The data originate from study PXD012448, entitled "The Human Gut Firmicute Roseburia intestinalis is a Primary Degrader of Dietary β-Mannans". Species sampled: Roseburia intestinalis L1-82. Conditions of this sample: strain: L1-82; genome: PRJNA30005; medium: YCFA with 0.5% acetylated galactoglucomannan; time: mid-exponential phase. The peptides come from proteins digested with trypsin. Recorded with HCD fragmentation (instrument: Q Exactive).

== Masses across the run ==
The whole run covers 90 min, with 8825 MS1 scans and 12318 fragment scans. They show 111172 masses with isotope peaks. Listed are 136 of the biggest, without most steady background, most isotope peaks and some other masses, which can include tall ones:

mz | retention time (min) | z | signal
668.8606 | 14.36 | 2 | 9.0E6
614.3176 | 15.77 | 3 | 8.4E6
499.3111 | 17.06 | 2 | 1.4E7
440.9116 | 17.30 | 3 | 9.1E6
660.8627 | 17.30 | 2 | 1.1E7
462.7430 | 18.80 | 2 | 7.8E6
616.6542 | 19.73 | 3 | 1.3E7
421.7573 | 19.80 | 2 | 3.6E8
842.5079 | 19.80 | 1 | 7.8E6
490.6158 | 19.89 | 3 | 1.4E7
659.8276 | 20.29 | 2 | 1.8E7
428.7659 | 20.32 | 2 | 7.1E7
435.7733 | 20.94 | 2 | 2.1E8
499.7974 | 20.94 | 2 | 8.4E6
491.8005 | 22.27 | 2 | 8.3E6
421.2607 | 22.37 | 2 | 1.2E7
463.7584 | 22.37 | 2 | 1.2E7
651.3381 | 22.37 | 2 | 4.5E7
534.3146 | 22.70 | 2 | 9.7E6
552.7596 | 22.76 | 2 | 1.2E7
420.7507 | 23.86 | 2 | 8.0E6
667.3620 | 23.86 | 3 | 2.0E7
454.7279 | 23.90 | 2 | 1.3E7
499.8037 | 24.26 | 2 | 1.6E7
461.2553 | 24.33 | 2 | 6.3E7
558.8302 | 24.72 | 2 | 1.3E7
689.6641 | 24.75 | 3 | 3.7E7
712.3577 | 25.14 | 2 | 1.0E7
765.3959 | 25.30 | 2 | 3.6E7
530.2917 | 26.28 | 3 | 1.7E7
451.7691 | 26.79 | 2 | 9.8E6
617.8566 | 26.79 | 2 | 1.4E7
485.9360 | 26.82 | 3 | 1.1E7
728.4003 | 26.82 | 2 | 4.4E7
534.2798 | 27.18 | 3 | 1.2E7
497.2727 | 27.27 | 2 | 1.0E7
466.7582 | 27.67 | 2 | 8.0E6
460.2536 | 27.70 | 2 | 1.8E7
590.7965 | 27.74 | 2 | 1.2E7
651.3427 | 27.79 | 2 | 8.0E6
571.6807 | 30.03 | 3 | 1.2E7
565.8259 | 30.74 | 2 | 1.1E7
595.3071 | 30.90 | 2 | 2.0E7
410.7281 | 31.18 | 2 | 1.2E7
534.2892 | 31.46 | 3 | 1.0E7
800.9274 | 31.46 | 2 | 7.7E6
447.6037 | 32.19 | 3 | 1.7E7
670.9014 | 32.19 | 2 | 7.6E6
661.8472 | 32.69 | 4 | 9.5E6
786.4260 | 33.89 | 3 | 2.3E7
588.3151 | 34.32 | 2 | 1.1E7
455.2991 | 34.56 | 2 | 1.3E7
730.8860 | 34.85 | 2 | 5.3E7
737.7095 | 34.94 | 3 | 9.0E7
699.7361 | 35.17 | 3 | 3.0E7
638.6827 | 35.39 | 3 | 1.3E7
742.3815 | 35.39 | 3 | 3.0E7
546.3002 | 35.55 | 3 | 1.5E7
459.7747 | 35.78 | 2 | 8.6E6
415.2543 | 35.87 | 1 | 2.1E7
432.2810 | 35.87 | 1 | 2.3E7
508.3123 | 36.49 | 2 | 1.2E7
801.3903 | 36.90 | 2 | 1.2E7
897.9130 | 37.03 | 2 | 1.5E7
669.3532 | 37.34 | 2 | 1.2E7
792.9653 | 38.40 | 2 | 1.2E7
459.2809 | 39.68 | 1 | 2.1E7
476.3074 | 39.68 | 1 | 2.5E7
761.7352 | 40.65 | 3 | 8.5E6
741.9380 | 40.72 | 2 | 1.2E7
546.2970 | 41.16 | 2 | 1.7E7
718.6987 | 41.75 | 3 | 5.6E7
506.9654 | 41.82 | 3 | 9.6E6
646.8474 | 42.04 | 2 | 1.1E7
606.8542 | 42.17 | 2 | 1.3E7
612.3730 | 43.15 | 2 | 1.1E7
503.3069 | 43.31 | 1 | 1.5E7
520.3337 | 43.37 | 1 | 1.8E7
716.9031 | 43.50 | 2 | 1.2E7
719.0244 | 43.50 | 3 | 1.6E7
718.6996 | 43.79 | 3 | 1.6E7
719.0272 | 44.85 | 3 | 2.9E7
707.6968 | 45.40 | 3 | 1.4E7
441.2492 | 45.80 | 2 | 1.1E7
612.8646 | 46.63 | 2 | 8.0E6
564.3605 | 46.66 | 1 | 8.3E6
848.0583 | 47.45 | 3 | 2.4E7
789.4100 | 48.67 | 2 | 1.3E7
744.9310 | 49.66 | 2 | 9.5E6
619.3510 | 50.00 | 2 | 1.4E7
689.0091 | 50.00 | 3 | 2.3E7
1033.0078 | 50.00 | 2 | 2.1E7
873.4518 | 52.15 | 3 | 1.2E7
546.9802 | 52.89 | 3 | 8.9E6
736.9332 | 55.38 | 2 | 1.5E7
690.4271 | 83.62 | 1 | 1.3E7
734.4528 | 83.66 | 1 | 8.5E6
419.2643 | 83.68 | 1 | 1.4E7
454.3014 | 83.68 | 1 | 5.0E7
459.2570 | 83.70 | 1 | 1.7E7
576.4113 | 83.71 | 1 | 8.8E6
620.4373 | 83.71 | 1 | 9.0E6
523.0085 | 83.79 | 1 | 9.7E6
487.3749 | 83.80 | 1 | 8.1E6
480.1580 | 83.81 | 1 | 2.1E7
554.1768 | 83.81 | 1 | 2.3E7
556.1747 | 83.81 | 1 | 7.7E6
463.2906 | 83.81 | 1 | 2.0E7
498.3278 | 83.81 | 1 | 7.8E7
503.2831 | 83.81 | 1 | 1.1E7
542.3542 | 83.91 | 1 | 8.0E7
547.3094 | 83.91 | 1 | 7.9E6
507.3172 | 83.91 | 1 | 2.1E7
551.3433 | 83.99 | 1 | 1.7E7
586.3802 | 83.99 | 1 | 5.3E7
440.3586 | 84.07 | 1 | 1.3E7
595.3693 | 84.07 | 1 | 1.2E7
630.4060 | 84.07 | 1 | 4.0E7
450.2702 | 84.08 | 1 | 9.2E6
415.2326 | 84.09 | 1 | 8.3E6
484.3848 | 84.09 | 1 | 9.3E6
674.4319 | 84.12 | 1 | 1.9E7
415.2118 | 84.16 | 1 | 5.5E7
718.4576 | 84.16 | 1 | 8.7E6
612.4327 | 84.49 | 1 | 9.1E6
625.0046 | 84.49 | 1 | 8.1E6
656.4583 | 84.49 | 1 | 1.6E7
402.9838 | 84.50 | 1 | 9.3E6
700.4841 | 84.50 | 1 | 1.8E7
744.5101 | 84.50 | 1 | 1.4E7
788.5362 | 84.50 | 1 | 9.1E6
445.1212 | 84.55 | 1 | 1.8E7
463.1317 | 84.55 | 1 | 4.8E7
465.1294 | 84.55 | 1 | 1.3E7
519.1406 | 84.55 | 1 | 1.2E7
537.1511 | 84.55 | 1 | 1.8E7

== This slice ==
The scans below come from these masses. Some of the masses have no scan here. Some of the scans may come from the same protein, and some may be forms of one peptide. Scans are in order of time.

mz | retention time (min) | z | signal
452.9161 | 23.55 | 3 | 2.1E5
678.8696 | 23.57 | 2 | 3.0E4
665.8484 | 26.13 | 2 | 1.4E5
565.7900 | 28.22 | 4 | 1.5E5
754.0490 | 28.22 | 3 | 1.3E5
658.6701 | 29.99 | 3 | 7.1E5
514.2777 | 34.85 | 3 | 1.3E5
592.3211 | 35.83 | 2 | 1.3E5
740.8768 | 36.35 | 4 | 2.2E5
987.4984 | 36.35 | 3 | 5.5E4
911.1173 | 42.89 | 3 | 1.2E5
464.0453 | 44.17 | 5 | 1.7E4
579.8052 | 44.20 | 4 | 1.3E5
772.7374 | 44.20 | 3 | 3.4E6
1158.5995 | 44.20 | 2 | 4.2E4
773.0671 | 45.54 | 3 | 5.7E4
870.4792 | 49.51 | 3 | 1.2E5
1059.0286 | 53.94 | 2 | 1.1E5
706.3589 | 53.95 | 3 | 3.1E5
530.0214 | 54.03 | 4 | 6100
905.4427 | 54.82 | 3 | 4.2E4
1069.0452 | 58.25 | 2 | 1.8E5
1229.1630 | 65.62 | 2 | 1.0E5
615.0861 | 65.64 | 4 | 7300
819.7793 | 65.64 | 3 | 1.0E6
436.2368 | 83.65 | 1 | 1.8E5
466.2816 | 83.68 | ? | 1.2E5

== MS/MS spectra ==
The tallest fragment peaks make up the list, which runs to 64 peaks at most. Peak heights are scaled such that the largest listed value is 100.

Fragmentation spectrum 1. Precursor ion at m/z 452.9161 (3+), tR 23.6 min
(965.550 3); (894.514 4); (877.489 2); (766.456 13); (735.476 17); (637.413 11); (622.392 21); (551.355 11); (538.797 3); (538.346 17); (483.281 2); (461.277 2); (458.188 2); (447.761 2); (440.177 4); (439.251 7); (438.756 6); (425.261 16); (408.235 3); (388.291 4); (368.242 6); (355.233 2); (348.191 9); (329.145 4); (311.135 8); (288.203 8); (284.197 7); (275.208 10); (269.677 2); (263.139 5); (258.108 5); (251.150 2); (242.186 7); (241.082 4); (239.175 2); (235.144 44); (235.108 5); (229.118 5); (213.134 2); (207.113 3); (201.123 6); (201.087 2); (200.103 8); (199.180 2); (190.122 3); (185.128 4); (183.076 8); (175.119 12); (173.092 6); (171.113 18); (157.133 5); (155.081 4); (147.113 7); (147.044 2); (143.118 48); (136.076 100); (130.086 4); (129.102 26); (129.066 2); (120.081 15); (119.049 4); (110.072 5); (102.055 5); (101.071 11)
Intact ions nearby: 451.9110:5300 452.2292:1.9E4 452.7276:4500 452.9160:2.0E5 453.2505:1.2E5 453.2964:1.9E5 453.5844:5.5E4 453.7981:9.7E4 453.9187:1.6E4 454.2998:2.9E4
Interpretation: YVEAQEVIHLR
Assignment confidence: firm
From: Chemotaxis protein CheA (ROSINTL182_07369, C7GBT4)
Fragment matches: 101.071: immonium Q | 102.055: immonium E | 110.072: immonium H | 136.076: immonium Y | 173.092: int(EA-CO) | 175.119: y1 | 183.076: int(EA-H2O) | 200.103: int(AQ) | 201.087: int(EA) | 201.123: int(VE-CO) | 213.134: y3++ | 229.118: int(VE) | 235.144: a2 | 251.150: int(IH) | 258.108: int(QE) | 263.139: b2 | 269.677: y4++ | 288.203: y2 | 311.135: int(EAQ-H2O) | 329.145: int(EAQ) | 408.235: y3-NH3 | 425.261: y3 | 438.756: y7-H2O++ | 439.251: y7-NH3++ | 447.761: y7++ | 458.188: int(EAQE) | 483.281: y8++ | 538.346: y4 | 538.797: y9-H2O++ | 637.413: y5 | 766.456: y6 | 877.489: y7-NH3 | 894.514: y7 | 965.550: y8
Probably co-isolated: GLLAYLKK [z=2] - 147.113: y1 | 171.113: b2 | 275.208: y2 | 284.197: b3 | 355.233: b4 | 388.291: y3 | 551.355: y4 | 622.392: y5 | 735.476: y6

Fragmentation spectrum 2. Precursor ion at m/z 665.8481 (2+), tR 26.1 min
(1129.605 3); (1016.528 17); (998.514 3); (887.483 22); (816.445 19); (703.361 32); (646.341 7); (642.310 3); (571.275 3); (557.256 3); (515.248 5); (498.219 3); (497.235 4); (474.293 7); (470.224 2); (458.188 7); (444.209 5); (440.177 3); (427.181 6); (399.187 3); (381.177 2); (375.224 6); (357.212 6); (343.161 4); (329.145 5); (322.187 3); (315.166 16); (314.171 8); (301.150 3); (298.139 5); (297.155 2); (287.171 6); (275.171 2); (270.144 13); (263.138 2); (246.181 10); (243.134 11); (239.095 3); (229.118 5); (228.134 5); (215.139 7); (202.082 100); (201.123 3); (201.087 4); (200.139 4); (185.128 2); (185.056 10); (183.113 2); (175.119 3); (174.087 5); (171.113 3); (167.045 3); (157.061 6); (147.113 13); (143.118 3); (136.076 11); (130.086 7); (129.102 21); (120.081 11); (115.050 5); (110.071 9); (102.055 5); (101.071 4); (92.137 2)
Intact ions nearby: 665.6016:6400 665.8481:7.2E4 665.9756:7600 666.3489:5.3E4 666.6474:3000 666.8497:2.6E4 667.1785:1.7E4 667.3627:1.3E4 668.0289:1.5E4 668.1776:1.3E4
Interpretation: SNIEALGGDVEVK
Assignment confidence: firm
From: Chemotaxis protein CheA (ROSINTL182_07369, C7GBT4)
Fragment matches: 102.055: immonium E | 115.050: int(GG) | 129.102: y1-H2O | 130.086: y1-NH3 | 143.118: int(LG-CO) | 147.113: y1 | 171.113: int(LG) | 174.087: a2 | 185.056: b2-NH3 | 185.128: int(AL) | 200.139: int(NI-CO) | 201.087: int(EA) | 201.123: int(VE-CO) | 202.082: b2 | 215.139: int(IE-CO) | 228.134: int(NI) | 229.118: int(VE) | 243.134: int(IE) | 246.181: y2 | 287.171: a3 | 297.155: b3-H2O | 298.139: b3-NH3 | 314.171: int(IEA) | 315.166: b3 | 329.145: int(GGDV) | 343.161: int(LGGD) | 357.212: y3-H2O | 375.224: y3 | 427.181: b4-NH3 | 444.209: b4 | 474.293: y4 | 497.235: b5-H2O | 498.219: b5-NH3 | 515.248: b5 | 646.341: y6 | 703.361: y7 | 816.445: y8 | 887.483: y9 | 998.514: y10-H2O | 1016.528: y10 | 1129.605: y11

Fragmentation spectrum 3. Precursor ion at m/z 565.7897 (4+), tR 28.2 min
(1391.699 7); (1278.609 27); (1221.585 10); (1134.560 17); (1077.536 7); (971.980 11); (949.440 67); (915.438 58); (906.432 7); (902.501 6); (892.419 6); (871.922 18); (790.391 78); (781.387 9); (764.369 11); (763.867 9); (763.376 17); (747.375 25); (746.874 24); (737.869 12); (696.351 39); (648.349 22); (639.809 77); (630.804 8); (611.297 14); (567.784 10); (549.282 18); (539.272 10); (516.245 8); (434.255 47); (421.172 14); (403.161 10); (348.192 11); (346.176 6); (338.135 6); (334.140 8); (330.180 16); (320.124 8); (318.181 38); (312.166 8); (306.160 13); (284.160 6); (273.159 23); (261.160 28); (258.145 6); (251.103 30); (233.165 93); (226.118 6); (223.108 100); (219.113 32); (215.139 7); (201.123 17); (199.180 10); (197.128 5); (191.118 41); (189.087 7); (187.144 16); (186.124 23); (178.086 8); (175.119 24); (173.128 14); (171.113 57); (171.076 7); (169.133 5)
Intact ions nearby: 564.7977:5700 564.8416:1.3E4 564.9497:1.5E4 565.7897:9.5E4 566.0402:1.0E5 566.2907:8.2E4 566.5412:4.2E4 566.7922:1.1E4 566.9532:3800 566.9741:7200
Interpretation: VAFLSYSTLGSGKGEDVDKMR
Assignment confidence: firm
From: Phosphate acetyltransferase (pta, C7GFE6)
Fragment matches: 171.076: int(ST-H2O) | 171.113: b2 | 173.128: int(LS-CO) | 175.119: y1 | 186.124: int(GK) | 187.144: int(TL-CO) | 189.087: int(ST) | 191.118: int(AF-CO) | 197.128: int(TL-H2O) | 201.123: int(LS) | 215.139: int(TL) | 219.113: int(AF) | 223.108: int(SY-CO) | 233.165: int(FL-CO) | 251.103: int(SY) | 258.145: int(LGS) | 261.160: int(FL) | 306.160: y2 | 318.181: b3 | 320.124: int(SYS-H2O) | 330.180: int(FLS-H2O) | 338.135: int(SYS) | 348.192: int(FLS) | 434.255: y3 | 539.272: y9++ | 549.282: y4 | 567.784: y10++ | 611.297: y11++ | 630.804: y12-H2O++ | 639.809: y12++ | 648.349: y5 | 696.351: y13++ | 737.869: y14-H2O++ | 746.874: y14++ | 747.375: y14++ M+1 | 763.376: y6 | 781.387: y15-H2O++ | 790.391: y15++ | 871.922: y16++ | 892.419: y7 | 906.432: y17-H2O++ | 915.438: y17++ | 949.440: y8 | 971.980: y18++ | 1077.536: y9 | 1134.560: y10 | 1221.585: y11 | 1278.609: y12 | 1391.699: y13

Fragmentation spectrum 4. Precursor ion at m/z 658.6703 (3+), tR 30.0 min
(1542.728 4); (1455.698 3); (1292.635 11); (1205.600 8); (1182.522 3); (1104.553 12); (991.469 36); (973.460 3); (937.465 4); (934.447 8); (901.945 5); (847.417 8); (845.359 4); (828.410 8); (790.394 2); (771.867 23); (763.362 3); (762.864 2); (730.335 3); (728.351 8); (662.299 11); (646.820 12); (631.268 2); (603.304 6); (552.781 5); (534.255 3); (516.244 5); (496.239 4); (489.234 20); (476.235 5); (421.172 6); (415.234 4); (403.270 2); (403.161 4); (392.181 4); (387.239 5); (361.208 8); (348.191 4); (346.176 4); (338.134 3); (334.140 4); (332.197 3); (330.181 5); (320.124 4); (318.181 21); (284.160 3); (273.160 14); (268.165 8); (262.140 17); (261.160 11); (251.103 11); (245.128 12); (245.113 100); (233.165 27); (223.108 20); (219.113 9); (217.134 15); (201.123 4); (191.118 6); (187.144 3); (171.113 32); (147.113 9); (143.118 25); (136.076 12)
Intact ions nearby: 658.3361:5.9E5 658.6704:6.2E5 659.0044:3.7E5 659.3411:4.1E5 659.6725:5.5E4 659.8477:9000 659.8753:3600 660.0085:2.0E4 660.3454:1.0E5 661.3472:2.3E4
Interpretation: VAFLSYSTLGSGKGEDVDK isolated at M+1
Assignment confidence: firm
From: Phosphate acetyltransferase (pta, C7GFE6)
Fragment matches: 136.076: immonium Y | 143.118: a2 | 147.113: y1 | 171.113: b2 | 191.118: int(AF-CO) | 201.123: int(LS) | 219.113: int(AF) | 223.108: int(SY-CO) | 233.165: int(FL-CO) | 245.113: y2-NH3 | 251.103: int(SY) | 261.160: int(FL) | 262.140: y2 | 318.181: b3 | 320.124: int(SYS-H2O) | 330.181: int(FLS-H2O) | 332.197: int(AFL) | 338.134: int(SYS) | 348.191: int(FLS) | 361.208: y3 | 476.235: y4 | 496.239: y10++ | 552.781: y11++ | 603.304: y12++ | 646.820: y13++ | 662.299: y6 | 728.351: y14++ | 762.864: y15-H2O++ | 763.362: y15-NH3++ | 771.867: y15++ | 790.394: y7 | 828.410: y16++ | 847.417: y8 | 901.945: y17++ | 934.447: y9 | 937.465: y18++ | 973.460: y10-H2O | 991.469: y10 | 1104.553: y11 | 1205.600: y12 | 1292.635: y13 | 1455.698: y14 | 1542.728: y15

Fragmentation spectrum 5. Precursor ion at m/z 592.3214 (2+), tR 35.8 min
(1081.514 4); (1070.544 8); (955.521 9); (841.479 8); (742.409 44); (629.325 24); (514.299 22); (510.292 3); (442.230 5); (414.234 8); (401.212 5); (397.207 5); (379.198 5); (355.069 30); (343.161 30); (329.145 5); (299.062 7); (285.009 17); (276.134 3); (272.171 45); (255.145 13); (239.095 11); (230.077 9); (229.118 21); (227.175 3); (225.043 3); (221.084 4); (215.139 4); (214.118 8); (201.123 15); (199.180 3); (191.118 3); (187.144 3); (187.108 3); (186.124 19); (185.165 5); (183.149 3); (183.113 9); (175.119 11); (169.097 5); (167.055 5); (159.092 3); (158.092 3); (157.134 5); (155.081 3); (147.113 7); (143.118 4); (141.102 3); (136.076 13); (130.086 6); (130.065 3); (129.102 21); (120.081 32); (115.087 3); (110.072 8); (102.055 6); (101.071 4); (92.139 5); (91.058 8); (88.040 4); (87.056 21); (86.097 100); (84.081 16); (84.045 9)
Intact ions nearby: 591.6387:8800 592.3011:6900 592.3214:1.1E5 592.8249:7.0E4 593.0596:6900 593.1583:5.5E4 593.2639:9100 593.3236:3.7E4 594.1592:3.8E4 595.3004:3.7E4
Interpretation: LDNVLDLEPR
Assignment confidence: firm
From: Chemotaxis protein CheA (ROSINTL182_07369, C7GBT4)
Fragment matches: 84.045: immonium E-H2O | 86.097: immonium L/I | 87.056: immonium N | 88.040: immonium D | 102.055: immonium E | 158.092: y1-NH3 | 175.119: y1 | 186.124: int(NV-CO) | 201.123: a2 | 214.118: int(NV) | 229.118: b2 | 230.077: int(DN) | 255.145: y2-NH3 | 272.171: y2 | 329.145: int(DNV) | 343.161: b3 | 401.212: y3 | 414.234: a4 | 442.230: b4 | 514.299: y4 | 629.325: y5 | 742.409: y6 | 841.479: y7 | 955.521: y8 | 1070.544: y9

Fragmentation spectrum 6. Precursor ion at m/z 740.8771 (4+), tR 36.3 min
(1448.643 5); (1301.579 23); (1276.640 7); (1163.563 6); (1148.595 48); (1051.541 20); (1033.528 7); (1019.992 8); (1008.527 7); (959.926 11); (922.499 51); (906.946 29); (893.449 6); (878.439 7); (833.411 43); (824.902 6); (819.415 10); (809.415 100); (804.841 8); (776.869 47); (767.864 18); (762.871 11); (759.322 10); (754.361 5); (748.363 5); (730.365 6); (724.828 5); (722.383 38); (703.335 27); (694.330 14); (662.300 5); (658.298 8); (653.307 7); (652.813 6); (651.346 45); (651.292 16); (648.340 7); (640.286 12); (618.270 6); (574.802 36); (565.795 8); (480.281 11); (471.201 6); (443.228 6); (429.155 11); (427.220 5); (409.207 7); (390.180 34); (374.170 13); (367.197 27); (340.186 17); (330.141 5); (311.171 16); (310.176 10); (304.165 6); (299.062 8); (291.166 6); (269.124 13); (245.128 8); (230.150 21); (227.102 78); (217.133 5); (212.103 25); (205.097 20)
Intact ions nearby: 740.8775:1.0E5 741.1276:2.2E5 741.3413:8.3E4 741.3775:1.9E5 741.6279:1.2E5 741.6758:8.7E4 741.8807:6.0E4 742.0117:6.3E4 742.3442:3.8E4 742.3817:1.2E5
Interpretation: TKC(cam)PGNPVAGHANTFIFPEISAGNIGYK
Assignment confidence: firm
From: Phosphate acetyltransferase (pta, C7GFE6)
Fragment matches: 212.103: int(NP) | 217.133: int(FP-CO) | 227.102: int(PE) | 230.150: b2 | 245.128: int(FP) | 269.124: int(PGN) | 310.176: y2 | 311.171: int(NPV) | 330.141: int(SAGN) | 340.186: int(PEI) | 367.197: y3 | 374.170: int(FPE) | 390.180: b3 | 427.220: int(PEIS) | 429.155: int(C(cam)PGN) | 480.281: y4 | 565.795: y11-H2O++ | 574.802: y11++ | 640.286: b6-H2O | 648.340: y12++ | 651.346: y6 | 652.813: b13++ | 658.298: b6 | 694.330: b14-H2O++ | 703.335: b14++ | 722.383: y7 | 767.864: b15-H2O++ | 776.869: b15++ | 809.415: y8 | 824.902: b16-NH3++ | 833.411: b16++ | 906.946: b17++ | 922.499: y9 | 1019.992: b19++ | 1033.528: y10-H2O | 1051.541: y10 | 1148.595: y11
Probably co-isolated: GFVPNVC(cam)FPC(cam)ATIHDSESGK [z=3] - 205.097: b2 | 291.166: y3 | 304.165: b3 | 759.322: y7 | 1301.579: y12 | 1448.643: y13

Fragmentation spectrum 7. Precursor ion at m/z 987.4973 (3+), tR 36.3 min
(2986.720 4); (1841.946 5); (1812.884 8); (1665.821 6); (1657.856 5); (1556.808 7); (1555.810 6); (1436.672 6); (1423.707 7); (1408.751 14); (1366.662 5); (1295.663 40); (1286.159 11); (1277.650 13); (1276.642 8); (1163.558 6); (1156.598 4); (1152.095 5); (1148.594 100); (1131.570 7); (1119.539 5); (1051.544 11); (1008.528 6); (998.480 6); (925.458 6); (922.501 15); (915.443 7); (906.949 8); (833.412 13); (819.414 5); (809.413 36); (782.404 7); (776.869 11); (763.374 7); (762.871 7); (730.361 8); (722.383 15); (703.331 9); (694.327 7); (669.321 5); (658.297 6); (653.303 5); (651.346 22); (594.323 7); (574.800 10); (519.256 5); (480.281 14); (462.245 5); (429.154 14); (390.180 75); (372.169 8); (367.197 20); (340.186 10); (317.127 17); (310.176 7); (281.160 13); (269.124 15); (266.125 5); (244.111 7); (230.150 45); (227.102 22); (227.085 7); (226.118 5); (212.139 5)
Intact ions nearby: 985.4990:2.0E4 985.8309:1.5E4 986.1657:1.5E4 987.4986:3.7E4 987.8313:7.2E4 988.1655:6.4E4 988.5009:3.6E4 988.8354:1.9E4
Same neutral mass as scan 6, at another charge and at about the same time. The peaks in common include that scan's y4, y6, y7, y8, y9, y10, y11 and y11++.
Interpretation: TKC(cam)PGNPVAGHANTFIFPEISAGNIGYK
Assignment confidence: firm
From: Phosphate acetyltransferase (pta, C7GFE6)
Fragment matches: 212.139: b2-H2O | 227.102: int(PE) | 230.150: b2 | 266.125: int(AGH) | 269.124: int(PGN) | 310.176: y2 | 340.186: int(PEI) | 367.197: y3 | 372.169: b3-H2O | 390.180: b3 | 429.154: int(C(cam)PGN) | 462.245: int(PVAGH) | 480.281: y4 | 574.800: y11++ | 594.323: y5 | 651.346: y6 | 658.297: b6 | 694.327: b14-H2O++ | 703.331: b14++ | 722.383: y7 | 776.869: b15++ | 809.413: y8 | 833.412: b16++ | 906.949: b17++ | 922.501: y9 | 925.458: b9 | 1051.544: y10 | 1119.539: b11 | 1131.570: y11-NH3 | 1148.594: y11 | 1152.095: y22++ | 1277.650: y12-H2O | 1286.159: y25++ | 1295.663: y12 | 1408.751: y13 | 1555.810: y14 | 1556.808: y14 M+1 | 1665.821: b16 | 1812.884: b17 | 1841.946: y17

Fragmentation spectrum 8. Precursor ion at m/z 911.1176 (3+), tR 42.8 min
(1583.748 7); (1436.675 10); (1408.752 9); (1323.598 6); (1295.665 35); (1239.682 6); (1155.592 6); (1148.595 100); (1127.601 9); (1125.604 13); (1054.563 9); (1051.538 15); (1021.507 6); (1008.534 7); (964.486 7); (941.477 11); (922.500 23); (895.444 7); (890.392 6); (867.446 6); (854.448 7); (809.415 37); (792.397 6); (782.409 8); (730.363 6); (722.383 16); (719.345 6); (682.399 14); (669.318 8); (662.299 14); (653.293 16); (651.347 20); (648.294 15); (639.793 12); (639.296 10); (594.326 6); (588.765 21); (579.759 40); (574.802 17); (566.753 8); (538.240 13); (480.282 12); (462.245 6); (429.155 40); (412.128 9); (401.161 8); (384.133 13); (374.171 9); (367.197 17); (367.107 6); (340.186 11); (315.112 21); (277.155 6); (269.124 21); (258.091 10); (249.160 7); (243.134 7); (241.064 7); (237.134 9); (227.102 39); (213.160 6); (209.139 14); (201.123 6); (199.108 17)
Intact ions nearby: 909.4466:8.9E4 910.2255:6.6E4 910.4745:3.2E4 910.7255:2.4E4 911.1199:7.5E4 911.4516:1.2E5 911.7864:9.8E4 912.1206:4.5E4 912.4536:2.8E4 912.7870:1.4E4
Relative to scan 7, the neutral mass is about 229.14 Da lighter. Shared peaks include scan 7's y7, y8, y9, y10, y11, y11++, y12 and y13. Moved by the same mass, divided by the ion's charge: that scan's b6 to 429.155 (b4 here), b11 to 890.392 (b9 here), b14++ to 588.765 (b12++ here), b15++ to 662.299 (b13++ here), b16 to 1436.675 (b14 here).
Interpretation: C(cam)PGNPVAGHANTFIFPEISAGNIGYK
Assignment confidence: firm
From: Phosphate acetyltransferase (pta, C7GFE6)
Fragment matches: 199.108: int(PE-CO) | 201.123: int(IS) | 227.102: int(PE) | 243.134: int(EI) | 258.091: b2 | 269.124: int(PGN) | 315.112: b3 | 340.186: int(PEI) | 367.197: y3 | 374.171: int(FPE) | 401.161: a4 | 412.128: b4-NH3 | 429.155: b4 | 462.245: int(PVAGH) | 480.282: y4 | 538.240: b11++ | 574.802: y11++ | 579.759: b12-H2O++ | 588.765: b12++ | 594.326: y5 | 651.347: y6 | 653.293: b13-H2O++ | 662.299: b13++ | 722.383: y7 | 809.415: y8 | 890.392: b9 | 922.500: y9 | 1051.538: y10 | 1148.595: y11 | 1295.665: y12 | 1323.598: b13 | 1408.752: y13 | 1436.675: b14 | 1583.748: b15

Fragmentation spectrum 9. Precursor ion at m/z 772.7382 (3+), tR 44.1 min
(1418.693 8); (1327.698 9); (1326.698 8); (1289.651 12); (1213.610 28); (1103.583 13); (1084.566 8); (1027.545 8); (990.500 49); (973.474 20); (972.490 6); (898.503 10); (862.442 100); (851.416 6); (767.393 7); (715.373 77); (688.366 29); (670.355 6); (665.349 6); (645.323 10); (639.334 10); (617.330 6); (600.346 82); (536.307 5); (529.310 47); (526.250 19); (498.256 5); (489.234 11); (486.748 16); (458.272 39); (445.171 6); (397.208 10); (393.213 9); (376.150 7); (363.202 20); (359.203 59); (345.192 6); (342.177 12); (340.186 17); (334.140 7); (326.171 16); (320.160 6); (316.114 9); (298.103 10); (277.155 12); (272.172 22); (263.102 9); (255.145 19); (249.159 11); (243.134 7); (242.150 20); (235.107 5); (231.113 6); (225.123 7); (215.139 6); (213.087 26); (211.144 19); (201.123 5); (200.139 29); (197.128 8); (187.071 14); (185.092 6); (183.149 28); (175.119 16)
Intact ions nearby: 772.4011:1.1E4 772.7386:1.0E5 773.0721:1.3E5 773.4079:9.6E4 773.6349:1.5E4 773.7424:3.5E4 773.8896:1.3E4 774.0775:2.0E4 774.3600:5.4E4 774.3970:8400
Interpretation: AKYPDLPIEGELQFDAAVSPR
Assignment confidence: firm
From: Phosphate acetyltransferase (pta, C7GFE6)
Fragment matches: 175.119: y1 | 183.149: int(LP-CO) | 185.092: int(SP) | 187.071: int(EG) | 200.139: b2 | 211.144: int(LP) | 213.087: int(PD) | 215.139: int(IE-CO) | 225.123: int(IE-H2O) | 235.107: int(FD-CO) | 242.150: int(LQ) | 243.134: int(IE) | 255.145: y2-NH3 | 263.102: int(FD) | 272.172: y2 | 298.103: int(EGE-H2O) | 316.114: int(EGE) | 326.171: int(PDL) | 334.140: int(FDA) | 340.186: int(PIE) | 342.177: y3-NH3 | 345.192: b3-H2O | 359.203: y3 | 363.202: b3 | 376.150: int(YPD) | 393.213: b7++ | 397.208: int(PIEG) | 458.272: y4 | 486.748: y9-H2O++ | 489.234: int(YPDL) | 526.250: int(PIEGE) | 529.310: y5 | 536.307: int(PDLPI) | 600.346: y6 | 639.334: int(PIEGEL) | 645.323: y12++ | 665.349: int(PDLPIE) | 670.355: b6-H2O | 688.366: b6 | 715.373: y7 | 862.442: y8 | 898.503: b8 | 972.490: y9-H2O | 973.474: y9-NH3 | 990.500: y9 | 1027.545: b9 | 1084.566: b10 | 1103.583: y10 | 1213.610: b11 | 1289.651: y12 | 1326.698: b12 | 1327.698: b12 M+1 | 1418.693: y13

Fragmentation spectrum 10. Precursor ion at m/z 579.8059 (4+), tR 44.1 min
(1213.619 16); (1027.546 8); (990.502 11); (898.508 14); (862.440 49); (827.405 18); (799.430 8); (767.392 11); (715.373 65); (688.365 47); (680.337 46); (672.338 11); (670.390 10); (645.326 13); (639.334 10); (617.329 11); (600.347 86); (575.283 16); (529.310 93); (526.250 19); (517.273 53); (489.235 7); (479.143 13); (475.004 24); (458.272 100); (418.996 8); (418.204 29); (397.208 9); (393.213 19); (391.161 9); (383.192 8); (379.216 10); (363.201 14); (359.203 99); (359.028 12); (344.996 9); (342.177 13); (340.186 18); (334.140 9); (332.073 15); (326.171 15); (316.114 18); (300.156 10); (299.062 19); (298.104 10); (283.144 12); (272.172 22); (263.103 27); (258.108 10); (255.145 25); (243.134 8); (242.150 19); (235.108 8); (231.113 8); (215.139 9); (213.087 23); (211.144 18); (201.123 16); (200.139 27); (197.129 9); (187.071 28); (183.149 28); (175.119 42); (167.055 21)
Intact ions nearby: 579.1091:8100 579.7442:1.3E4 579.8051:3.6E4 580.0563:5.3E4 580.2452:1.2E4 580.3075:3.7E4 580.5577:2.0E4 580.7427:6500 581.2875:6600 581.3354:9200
Same neutral mass as scan 9, at another charge and at about the same time. Shared peaks include that scan's y3, y4, y5, y6, y7, y8, y9 and y12++.
Interpretation: AKYPDLPIEGELQFDAAVSPR
Assignment confidence: firm
From: Phosphate acetyltransferase (pta, C7GFE6)
Fragment matches: 175.119: y1 | 183.149: int(LP-CO) | 187.071: int(EG) | 200.139: b2 | 211.144: int(LP) | 213.087: int(PD) | 215.139: int(IE-CO) | 235.108: int(FD-CO) | 242.150: int(LQ) | 243.134: int(IE) | 255.145: y2-NH3 | 258.108: int(DAA) | 263.103: int(FD) | 272.172: y2 | 298.104: int(EGE-H2O) | 300.156: int(IEG) | 316.114: int(EGE) | 326.171: int(PDL) | 334.140: int(FDA) | 340.186: int(PIE) | 342.177: y3-NH3 | 359.203: y3 | 363.201: b3 | 391.161: int(QFD) | 393.213: b7++ | 397.208: int(PIEG) | 458.272: y4 | 489.235: int(YPDL) | 526.250: int(PIEGE) | 529.310: y5 | 575.283: b5 | 600.347: y6 | 639.334: int(PIEGEL) | 645.326: y12++ | 688.365: b6 | 715.373: y7 | 862.440: y8 | 898.508: b8 | 990.502: y9 | 1027.546: b9 | 1213.619: b11

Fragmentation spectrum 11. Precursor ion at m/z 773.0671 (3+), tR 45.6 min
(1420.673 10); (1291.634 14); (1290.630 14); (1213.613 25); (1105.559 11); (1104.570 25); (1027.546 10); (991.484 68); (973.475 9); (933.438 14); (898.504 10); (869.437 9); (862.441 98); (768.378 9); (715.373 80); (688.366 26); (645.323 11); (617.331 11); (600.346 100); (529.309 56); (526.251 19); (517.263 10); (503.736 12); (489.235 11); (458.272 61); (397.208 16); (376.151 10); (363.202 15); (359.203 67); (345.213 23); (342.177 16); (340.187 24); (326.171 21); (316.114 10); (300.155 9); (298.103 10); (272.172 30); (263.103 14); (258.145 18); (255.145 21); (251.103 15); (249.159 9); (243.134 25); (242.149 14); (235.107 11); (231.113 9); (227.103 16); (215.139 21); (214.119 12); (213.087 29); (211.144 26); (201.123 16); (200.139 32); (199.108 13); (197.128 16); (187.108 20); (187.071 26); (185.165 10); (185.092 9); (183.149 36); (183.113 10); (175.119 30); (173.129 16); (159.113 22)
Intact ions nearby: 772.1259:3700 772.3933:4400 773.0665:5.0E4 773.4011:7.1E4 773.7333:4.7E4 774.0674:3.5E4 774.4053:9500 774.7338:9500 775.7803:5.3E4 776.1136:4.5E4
Compared with scan 10, the neutral mass is about 0.98 Da heavier. Recurring here: that scan's y1, y2, y3, y4, y5, y6, y7 and y8. Moved by the same mass: that scan's y9 to 991.484.
Interpretation: AKYPDLPIEGELQ(deam)FDAAVSPR
Assignment confidence: firm
From: Phosphate acetyltransferase (pta, C7GFE6)
Fragment matches: 159.113: int(VS-CO) | 175.119: y1 | 183.113: b2-NH3 | 183.149: int(LP-CO) | 185.092: int(SP) | 187.071: int(EG) | 187.108: int(VS) | 200.139: b2 | 211.144: int(LP) | 213.087: int(PD) | 215.139: int(IE-CO) | 235.107: int(FD-CO) | 242.149: int(AAV) | 243.134: int(IE) | 255.145: y2-NH3 | 258.145: int(AVS) | 263.103: int(FD) | 272.172: y2 | 298.103: int(EGE-H2O) | 300.155: int(IEG) | 316.114: int(EGE) | 326.171: int(PDL) | 340.187: int(PIE) | 342.177: y3-NH3 | 359.203: y3 | 363.202: b3 | 376.151: int(YPD) | 397.208: int(PIEG) | 458.272: y4 | 489.235: int(YPDL) | 526.251: int(PIEGE) | 529.309: y5 | 600.346: y6 | 688.366: b6 | 715.373: y7 | 862.441: y8 | 898.504: b8 | 973.475: y9-H2O | 991.484: y9 | 1027.546: b9 | 1104.570: y10 | 1213.613: b11 | 1290.630: y12 | 1291.634: y12 M+1

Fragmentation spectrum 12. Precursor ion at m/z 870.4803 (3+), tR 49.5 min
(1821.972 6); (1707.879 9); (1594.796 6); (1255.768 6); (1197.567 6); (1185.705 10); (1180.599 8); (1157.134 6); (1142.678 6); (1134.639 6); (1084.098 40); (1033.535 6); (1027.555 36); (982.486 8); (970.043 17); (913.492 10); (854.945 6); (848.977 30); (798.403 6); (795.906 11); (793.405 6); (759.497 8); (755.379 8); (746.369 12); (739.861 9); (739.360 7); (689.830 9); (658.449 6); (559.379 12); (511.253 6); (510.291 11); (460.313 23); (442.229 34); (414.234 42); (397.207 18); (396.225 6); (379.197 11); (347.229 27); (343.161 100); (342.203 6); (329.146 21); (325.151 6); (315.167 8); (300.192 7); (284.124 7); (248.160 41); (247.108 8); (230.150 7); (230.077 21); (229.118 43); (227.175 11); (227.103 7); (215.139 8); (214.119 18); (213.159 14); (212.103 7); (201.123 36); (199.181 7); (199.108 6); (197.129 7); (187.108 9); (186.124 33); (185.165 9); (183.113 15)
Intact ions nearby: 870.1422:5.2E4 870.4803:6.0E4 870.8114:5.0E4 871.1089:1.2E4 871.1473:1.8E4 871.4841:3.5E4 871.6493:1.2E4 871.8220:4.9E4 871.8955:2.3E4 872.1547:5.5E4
Interpretation: LDNVLDLEPREEPESLTVVIVTK isolated at M+1
Assignment confidence: firm
From: Chemotaxis protein CheA (ROSINTL182_07369, C7GBT4)
Fragment matches: 185.165: int(VL-CO) | 186.124: int(NV-CO) | 197.129: int(LT-H2O) | 199.108: int(EP-CO) | 201.123: a2 | 213.159: int(VL) | 214.119: int(NV) | 215.139: int(LT) | 227.103: int(EP) | 229.118: b2 | 230.077: int(DN) | 230.150: y2-H2O | 248.160: y2 | 300.192: int(TVV) | 315.167: a3 | 325.151: b3-H2O | 329.146: int(DNV) | 342.203: int(LDL) | 343.161: b3 | 347.229: y3 | 414.234: a4 | 442.229: b4 | 460.313: y4 | 559.379: y5 | 658.449: y6 | 759.497: y7 | 848.977: y15++ | 913.492: y16++ | 970.043: y17++ | 1027.555: y18++ | 1084.098: y19++ | 1185.705: y11

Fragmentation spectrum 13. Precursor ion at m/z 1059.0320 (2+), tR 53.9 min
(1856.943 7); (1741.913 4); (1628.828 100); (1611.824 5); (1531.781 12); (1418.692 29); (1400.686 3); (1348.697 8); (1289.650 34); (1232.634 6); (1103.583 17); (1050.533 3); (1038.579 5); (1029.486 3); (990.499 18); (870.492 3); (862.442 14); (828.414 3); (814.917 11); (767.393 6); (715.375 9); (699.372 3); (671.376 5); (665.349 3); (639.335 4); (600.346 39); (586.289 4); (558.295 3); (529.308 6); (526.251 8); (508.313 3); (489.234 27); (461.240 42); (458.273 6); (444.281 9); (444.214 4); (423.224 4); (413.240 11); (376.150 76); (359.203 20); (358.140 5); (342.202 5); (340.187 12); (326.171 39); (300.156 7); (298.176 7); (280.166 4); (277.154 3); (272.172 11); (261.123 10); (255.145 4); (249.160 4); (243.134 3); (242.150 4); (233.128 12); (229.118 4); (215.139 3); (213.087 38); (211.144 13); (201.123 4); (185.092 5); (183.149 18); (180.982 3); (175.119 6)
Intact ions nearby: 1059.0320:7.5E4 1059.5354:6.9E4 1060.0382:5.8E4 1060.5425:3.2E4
Compared with scan 9, this peptide measures about 199.14 Da lighter. The peaks in common include scan 9's y5, y6, y7, y8, y9, y10, y12 and y13. Moved by the same mass: that scan's b6 to 489.234 (b4 here), b8 to 699.372 (b6 here), b9 to 828.414 (b7 here).
Interpretation: YPDLPIEGELQFDAAVSPR
Assignment confidence: firm
From: Phosphate acetyltransferase (pta, C7GFE6)
Fragment matches: 175.119: y1 | 183.149: int(LP-CO) | 185.092: int(SP) | 201.123: int(DL-CO) | 211.144: int(LP) | 213.087: int(PD) | 215.139: int(IE-CO) | 229.118: int(DL) | 233.128: a2 | 242.150: int(LQ) | 243.134: int(IE) | 255.145: y2-NH3 | 261.123: b2 | 272.172: y2 | 300.156: int(IEG) | 326.171: int(PDL) | 340.187: int(PIE) | 358.140: b3-H2O | 359.203: y3 | 376.150: b3 | 423.224: int(PDLP) | 458.273: y4 | 461.240: a4 | 489.234: b4 | 526.251: int(PIEGE) | 529.308: y5 | 558.295: a5 | 586.289: b5 | 600.346: y6 | 639.335: int(PIEGEL) | 665.349: int(PDLPIE) | 671.376: a6 | 699.372: b6 | 715.375: y7 | 814.917: y15++ | 828.414: b7 | 862.442: y8 | 990.499: y9 | 1103.583: y10 | 1232.634: y11 | 1289.650: y12 | 1400.686: y13-H2O | 1418.692: y13 | 1531.781: y14 | 1628.828: y15 | 1741.913: y16 | 1856.943: y17

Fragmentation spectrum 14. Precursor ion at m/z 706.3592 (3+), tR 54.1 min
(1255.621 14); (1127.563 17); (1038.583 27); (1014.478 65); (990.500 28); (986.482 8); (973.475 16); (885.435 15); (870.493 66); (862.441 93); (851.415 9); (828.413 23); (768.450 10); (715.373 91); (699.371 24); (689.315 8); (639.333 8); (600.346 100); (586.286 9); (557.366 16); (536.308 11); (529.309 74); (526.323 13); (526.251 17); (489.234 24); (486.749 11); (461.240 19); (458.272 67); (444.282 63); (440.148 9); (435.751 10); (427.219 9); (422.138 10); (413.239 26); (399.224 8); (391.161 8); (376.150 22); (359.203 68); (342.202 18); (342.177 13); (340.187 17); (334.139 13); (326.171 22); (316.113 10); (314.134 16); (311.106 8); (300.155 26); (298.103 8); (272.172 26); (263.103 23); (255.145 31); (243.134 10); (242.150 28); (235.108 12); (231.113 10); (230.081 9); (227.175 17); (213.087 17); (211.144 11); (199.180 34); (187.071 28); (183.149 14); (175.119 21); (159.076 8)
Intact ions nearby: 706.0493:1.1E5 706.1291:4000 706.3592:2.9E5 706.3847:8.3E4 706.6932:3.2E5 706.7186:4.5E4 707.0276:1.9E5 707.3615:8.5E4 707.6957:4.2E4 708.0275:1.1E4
Same neutral mass as scan 13, in a different charge state and at about the same time. Shared peaks include scan 13's y2, y3, y4, y5, y6, y7, y8 and y9.
Interpretation: YPDLPIEGELQFDAAVSPR
Assignment confidence: firm
From: Phosphate acetyltransferase (pta, C7GFE6)
Fragment matches: 159.076: int(EG-CO) | 175.119: y1 | 183.149: int(LP-CO) | 187.071: int(EG) | 211.144: int(LP) | 213.087: int(PD) | 235.108: int(FD-CO) | 242.150: int(LQ) | 243.134: int(IE) | 255.145: y2-NH3 | 263.103: int(FD) | 272.172: y2 | 298.103: int(EGE-H2O) | 300.155: int(IEG) | 316.113: int(EGE) | 326.171: int(PDL) | 334.139: int(FDA) | 340.187: int(PIE) | 342.177: y3-NH3 | 359.203: y3 | 376.150: b3 | 391.161: int(QFD) | 458.272: y4 | 461.240: a4 | 486.749: y9-H2O++ | 489.234: b4 | 526.251: int(PIEGE) | 529.309: y5 | 536.308: int(PDLPI) | 586.286: b5 | 600.346: y6 | 639.333: int(PIEGEL) | 699.371: b6 | 715.373: y7 | 828.413: b7 | 862.441: y8 | 885.435: b8 | 973.475: y9-NH3 | 986.482: a9 | 990.500: y9 | 1014.478: b9 | 1127.563: b10 | 1255.621: b11

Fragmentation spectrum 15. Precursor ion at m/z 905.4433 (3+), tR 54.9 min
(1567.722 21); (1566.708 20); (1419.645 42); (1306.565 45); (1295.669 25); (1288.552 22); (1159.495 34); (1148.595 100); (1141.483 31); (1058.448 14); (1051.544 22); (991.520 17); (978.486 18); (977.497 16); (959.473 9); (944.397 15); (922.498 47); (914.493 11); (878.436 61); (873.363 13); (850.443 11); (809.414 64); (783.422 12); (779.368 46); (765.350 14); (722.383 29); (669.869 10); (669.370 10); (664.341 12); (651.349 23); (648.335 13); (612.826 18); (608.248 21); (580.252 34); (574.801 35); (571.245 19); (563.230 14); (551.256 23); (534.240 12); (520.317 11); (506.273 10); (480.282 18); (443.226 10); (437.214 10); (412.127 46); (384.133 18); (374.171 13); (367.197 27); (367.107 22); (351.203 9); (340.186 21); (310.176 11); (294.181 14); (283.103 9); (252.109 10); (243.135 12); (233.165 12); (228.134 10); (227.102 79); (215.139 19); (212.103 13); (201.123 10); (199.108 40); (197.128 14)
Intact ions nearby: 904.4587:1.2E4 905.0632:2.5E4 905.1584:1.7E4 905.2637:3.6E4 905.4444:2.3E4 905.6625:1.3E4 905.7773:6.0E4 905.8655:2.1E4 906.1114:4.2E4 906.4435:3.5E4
Relative to scan 8, the neutral mass is about 17.02 Da lighter. The peaks in common include scan 8's y6, y7, y8, y9, y10, y11, y11++ and y12. Moved by the same mass, divided by the ion's charge: scan 8's b4 to 412.127, b9 to 873.363, b12++ to 580.252, b13 to 1306.565, b14 to 1419.645.
Interpretation: C(pyrocam)PGNPVAGHANTFIFPEISAGNIGYK
Assignment confidence: fair
From: Phosphate acetyltransferase (pta, C7GFE6), if the peptide is right
Fragment matches: 197.128: int(PV) | 199.108: int(PE-CO) | 201.123: int(IS) | 212.103: int(NP) | 215.139: int(EI-CO) | 227.102: int(PE) | 228.134: int(NI) | 243.135: int(EI) | 310.176: y2 | 340.186: int(PEI) | 367.197: y3 | 374.171: int(FPE) | 384.133: a4 | 412.127: b4 | 480.282: y4 | 571.245: b12-H2O++ | 574.801: y11++ | 580.252: b12++ | 608.248: b6 | 648.335: y12++ | 651.349: y6 | 722.383: y7 | 809.414: y8 | 873.363: b9 | 922.498: y9 | 944.397: b10 | 1051.544: y10 | 1058.448: b11 | 1141.483: b12-H2O | 1148.595: y11 | 1159.495: b12 | 1288.552: b13-H2O | 1295.669: y12 | 1306.565: b13 | 1419.645: b14 | 1566.708: b15 | 1567.722: b15 M+1

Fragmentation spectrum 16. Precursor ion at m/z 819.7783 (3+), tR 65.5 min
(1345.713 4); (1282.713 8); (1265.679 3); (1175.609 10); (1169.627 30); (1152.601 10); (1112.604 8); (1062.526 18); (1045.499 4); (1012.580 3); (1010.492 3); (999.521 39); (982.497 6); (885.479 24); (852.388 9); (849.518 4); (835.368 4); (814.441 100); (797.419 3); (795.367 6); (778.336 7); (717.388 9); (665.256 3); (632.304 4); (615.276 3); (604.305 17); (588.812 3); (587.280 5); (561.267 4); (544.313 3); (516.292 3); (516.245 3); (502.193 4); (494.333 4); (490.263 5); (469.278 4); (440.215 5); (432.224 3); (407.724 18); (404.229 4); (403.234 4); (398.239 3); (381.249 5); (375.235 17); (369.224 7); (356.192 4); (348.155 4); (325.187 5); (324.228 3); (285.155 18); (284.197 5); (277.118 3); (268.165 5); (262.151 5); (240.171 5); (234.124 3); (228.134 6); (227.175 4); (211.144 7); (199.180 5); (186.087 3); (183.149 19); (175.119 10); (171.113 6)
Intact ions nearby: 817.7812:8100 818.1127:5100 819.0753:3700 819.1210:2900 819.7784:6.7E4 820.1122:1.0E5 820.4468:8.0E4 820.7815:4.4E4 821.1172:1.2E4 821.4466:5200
Interpretation: LGNFEAYGPILLGLNAPINDLSR
Assignment confidence: firm
From: Phosphate acetyltransferase (pta, C7GFE6)
Fragment matches: 171.113: b2 | 175.119: y1 | 183.149: int(PI-CO) | 186.087: int(NA) | 199.180: int(IL-CO) | 211.144: int(PI) | 227.175: int(IL) | 228.134: int(LN) | 262.151: y2 | 268.165: int(GPI) | 277.118: int(FE) | 284.197: int(LLG) | 285.155: b3 | 324.228: int(PIL) | 325.187: int(PIN) | 348.155: int(FEA) | 356.192: int(GLNA) | 375.235: y3 | 381.249: int(GPIL) | 398.239: int(LGLN) | 404.229: a4 | 407.724: y7++ | 432.224: b4 | 440.215: int(PIND) | 490.263: y4 | 494.333: int(PILLG) | 561.267: b5 | 587.280: y5-NH3 | 604.305: y5 | 615.276: b6-NH3 | 632.304: b6 | 717.388: y6 | 778.336: b7-NH3 | 795.367: b7 | 797.419: y7-NH3 | 814.441: y7 | 835.368: b8-NH3 | 852.388: b8 | 885.479: y8 | 982.497: y9-NH3 | 999.521: y9 | 1045.499: b10-NH3 | 1062.526: b10 | 1112.604: y10 | 1152.601: y11-NH3 | 1169.627: y11 | 1175.609: b11 | 1265.679: y12-NH3 | 1282.713: y12 | 1345.713: b13

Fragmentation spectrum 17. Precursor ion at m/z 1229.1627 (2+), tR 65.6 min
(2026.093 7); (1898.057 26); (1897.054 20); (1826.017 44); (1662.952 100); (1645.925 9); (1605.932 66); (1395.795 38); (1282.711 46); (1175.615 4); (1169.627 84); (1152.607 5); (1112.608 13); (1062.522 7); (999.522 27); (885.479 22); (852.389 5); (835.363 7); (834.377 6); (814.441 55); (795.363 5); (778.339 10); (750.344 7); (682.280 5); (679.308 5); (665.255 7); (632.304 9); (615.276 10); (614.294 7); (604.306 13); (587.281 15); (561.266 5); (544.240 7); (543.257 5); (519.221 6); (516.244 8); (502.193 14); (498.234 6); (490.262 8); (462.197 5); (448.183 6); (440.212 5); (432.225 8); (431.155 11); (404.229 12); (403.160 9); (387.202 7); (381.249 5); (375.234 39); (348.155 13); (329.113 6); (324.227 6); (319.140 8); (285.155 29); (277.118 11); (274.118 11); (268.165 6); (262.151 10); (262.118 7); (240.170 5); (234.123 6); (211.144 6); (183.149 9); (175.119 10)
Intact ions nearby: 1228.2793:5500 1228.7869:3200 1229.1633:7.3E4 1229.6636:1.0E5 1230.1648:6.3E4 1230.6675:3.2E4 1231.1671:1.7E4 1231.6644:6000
The same neutral mass as scan 16, at another charge and at about the same time. Recurring here: that scan's y4, y5, y7, y8, y9, y10, y11 and y12.
Interpretation: LGNFEAYGPILLGLNAPINDLSR
Assignment confidence: firm
From: Phosphate acetyltransferase (pta, C7GFE6)
Fragment matches: 175.119: y1 | 183.149: int(PI-CO) | 211.144: int(PI) | 234.123: int(NF-CO) | 262.118: int(NF) | 262.151: y2 | 268.165: int(GPI) | 277.118: int(FE) | 285.155: b3 | 319.140: int(GNF) | 324.227: int(PIL) | 348.155: int(FEA) | 375.234: y3 | 381.249: int(GPIL) | 404.229: a4 | 432.225: b4 | 440.212: int(PIND) | 448.183: int(GNFE) | 462.197: int(NFEA) | 490.262: y4 | 543.257: b5-H2O | 544.240: b5-NH3 | 561.266: b5 | 587.281: y5-NH3 | 604.306: y5 | 614.294: b6-H2O | 615.276: b6-NH3 | 632.304: b6 | 778.339: b7-NH3 | 795.363: b7 | 814.441: y7 | 834.377: b8-H2O | 835.363: b8-NH3 | 852.389: b8 | 885.479: y8 | 999.522: y9 | 1062.522: b10 | 1112.608: y10 | 1152.607: y11-NH3 | 1169.627: y11 | 1175.615: b11 | 1282.711: y12 | 1395.795: y13 | 1605.932: y15 | 1645.925: y16-NH3 | 1662.952: y16 | 1826.017: y17 | 1897.054: y18 | 1898.057: y18 M+1 | 2026.093: y19

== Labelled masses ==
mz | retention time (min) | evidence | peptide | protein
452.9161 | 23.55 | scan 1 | YVEAQEVIHLR | Chemotaxis protein CheA (C7GBT4)
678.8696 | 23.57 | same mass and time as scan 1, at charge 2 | YVEAQEVIHLR | Chemotaxis protein CheA (C7GBT4)
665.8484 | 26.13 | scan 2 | SNIEALGGDVEVK | Chemotaxis protein CheA (C7GBT4)
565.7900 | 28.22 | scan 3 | VAFLSYSTLGSGKGEDVDKMR | pta
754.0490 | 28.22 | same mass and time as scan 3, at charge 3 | VAFLSYSTLGSGKGEDVDKMR | pta
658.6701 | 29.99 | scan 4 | VAFLSYSTLGSGKGEDVDK isolated at M+1 | pta
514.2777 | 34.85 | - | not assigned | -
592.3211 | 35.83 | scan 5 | LDNVLDLEPR | Chemotaxis protein CheA (C7GBT4)
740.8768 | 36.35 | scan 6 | TKC(cam)PGNPVAGHANTFIFPEISAGNIGYK | pta
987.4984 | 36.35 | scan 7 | TKC(cam)PGNPVAGHANTFIFPEISAGNIGYK | pta
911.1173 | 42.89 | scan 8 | C(cam)PGNPVAGHANTFIFPEISAGNIGYK | pta
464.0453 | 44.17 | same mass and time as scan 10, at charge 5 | AKYPDLPIEGELQFDAAVSPR | pta
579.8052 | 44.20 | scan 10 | AKYPDLPIEGELQFDAAVSPR | pta
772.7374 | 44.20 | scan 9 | AKYPDLPIEGELQFDAAVSPR | pta
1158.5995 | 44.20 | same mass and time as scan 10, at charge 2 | AKYPDLPIEGELQFDAAVSPR | pta
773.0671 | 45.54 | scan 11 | AKYPDLPIEGELQ(deam)FDAAVSPR | pta
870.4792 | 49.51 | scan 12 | LDNVLDLEPREEPESLTVVIVTK isolated at M+1 | Chemotaxis protein CheA (C7GBT4)
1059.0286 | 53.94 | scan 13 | YPDLPIEGELQFDAAVSPR | pta
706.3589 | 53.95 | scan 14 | YPDLPIEGELQFDAAVSPR | pta
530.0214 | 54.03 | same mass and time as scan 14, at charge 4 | YPDLPIEGELQFDAAVSPR | pta
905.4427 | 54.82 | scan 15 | C(pyrocam)PGNPVAGHANTFIFPEISAGNIGYK (uncertain) | pta, if the peptide is right
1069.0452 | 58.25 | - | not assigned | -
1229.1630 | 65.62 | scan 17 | LGNFEAYGPILLGLNAPINDLSR | pta
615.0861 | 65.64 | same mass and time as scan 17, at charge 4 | LGNFEAYGPILLGLNAPINDLSR | pta
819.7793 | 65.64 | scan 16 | LGNFEAYGPILLGLNAPINDLSR | pta
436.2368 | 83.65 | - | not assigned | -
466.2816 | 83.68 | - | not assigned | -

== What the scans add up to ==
- Scans 1, 2, 5 and 12: 4 peptides of Chemotaxis protein CheA (ROSINTL182_07369, C7GBT4). These scans cover residues 551-563, 615-625 and 634-656 of its 710 residues.
- Scans 3, 4, 6, 7, 8, 9, 10, 11, 13, 14, 16 and 17: 7 peptides of Phosphate acetyltransferase (pta, C7GFE6). These scans cover residues 222-242, 250-270, 274-301 and 306-328 of its 346 residues. Scan 15 may belong here too.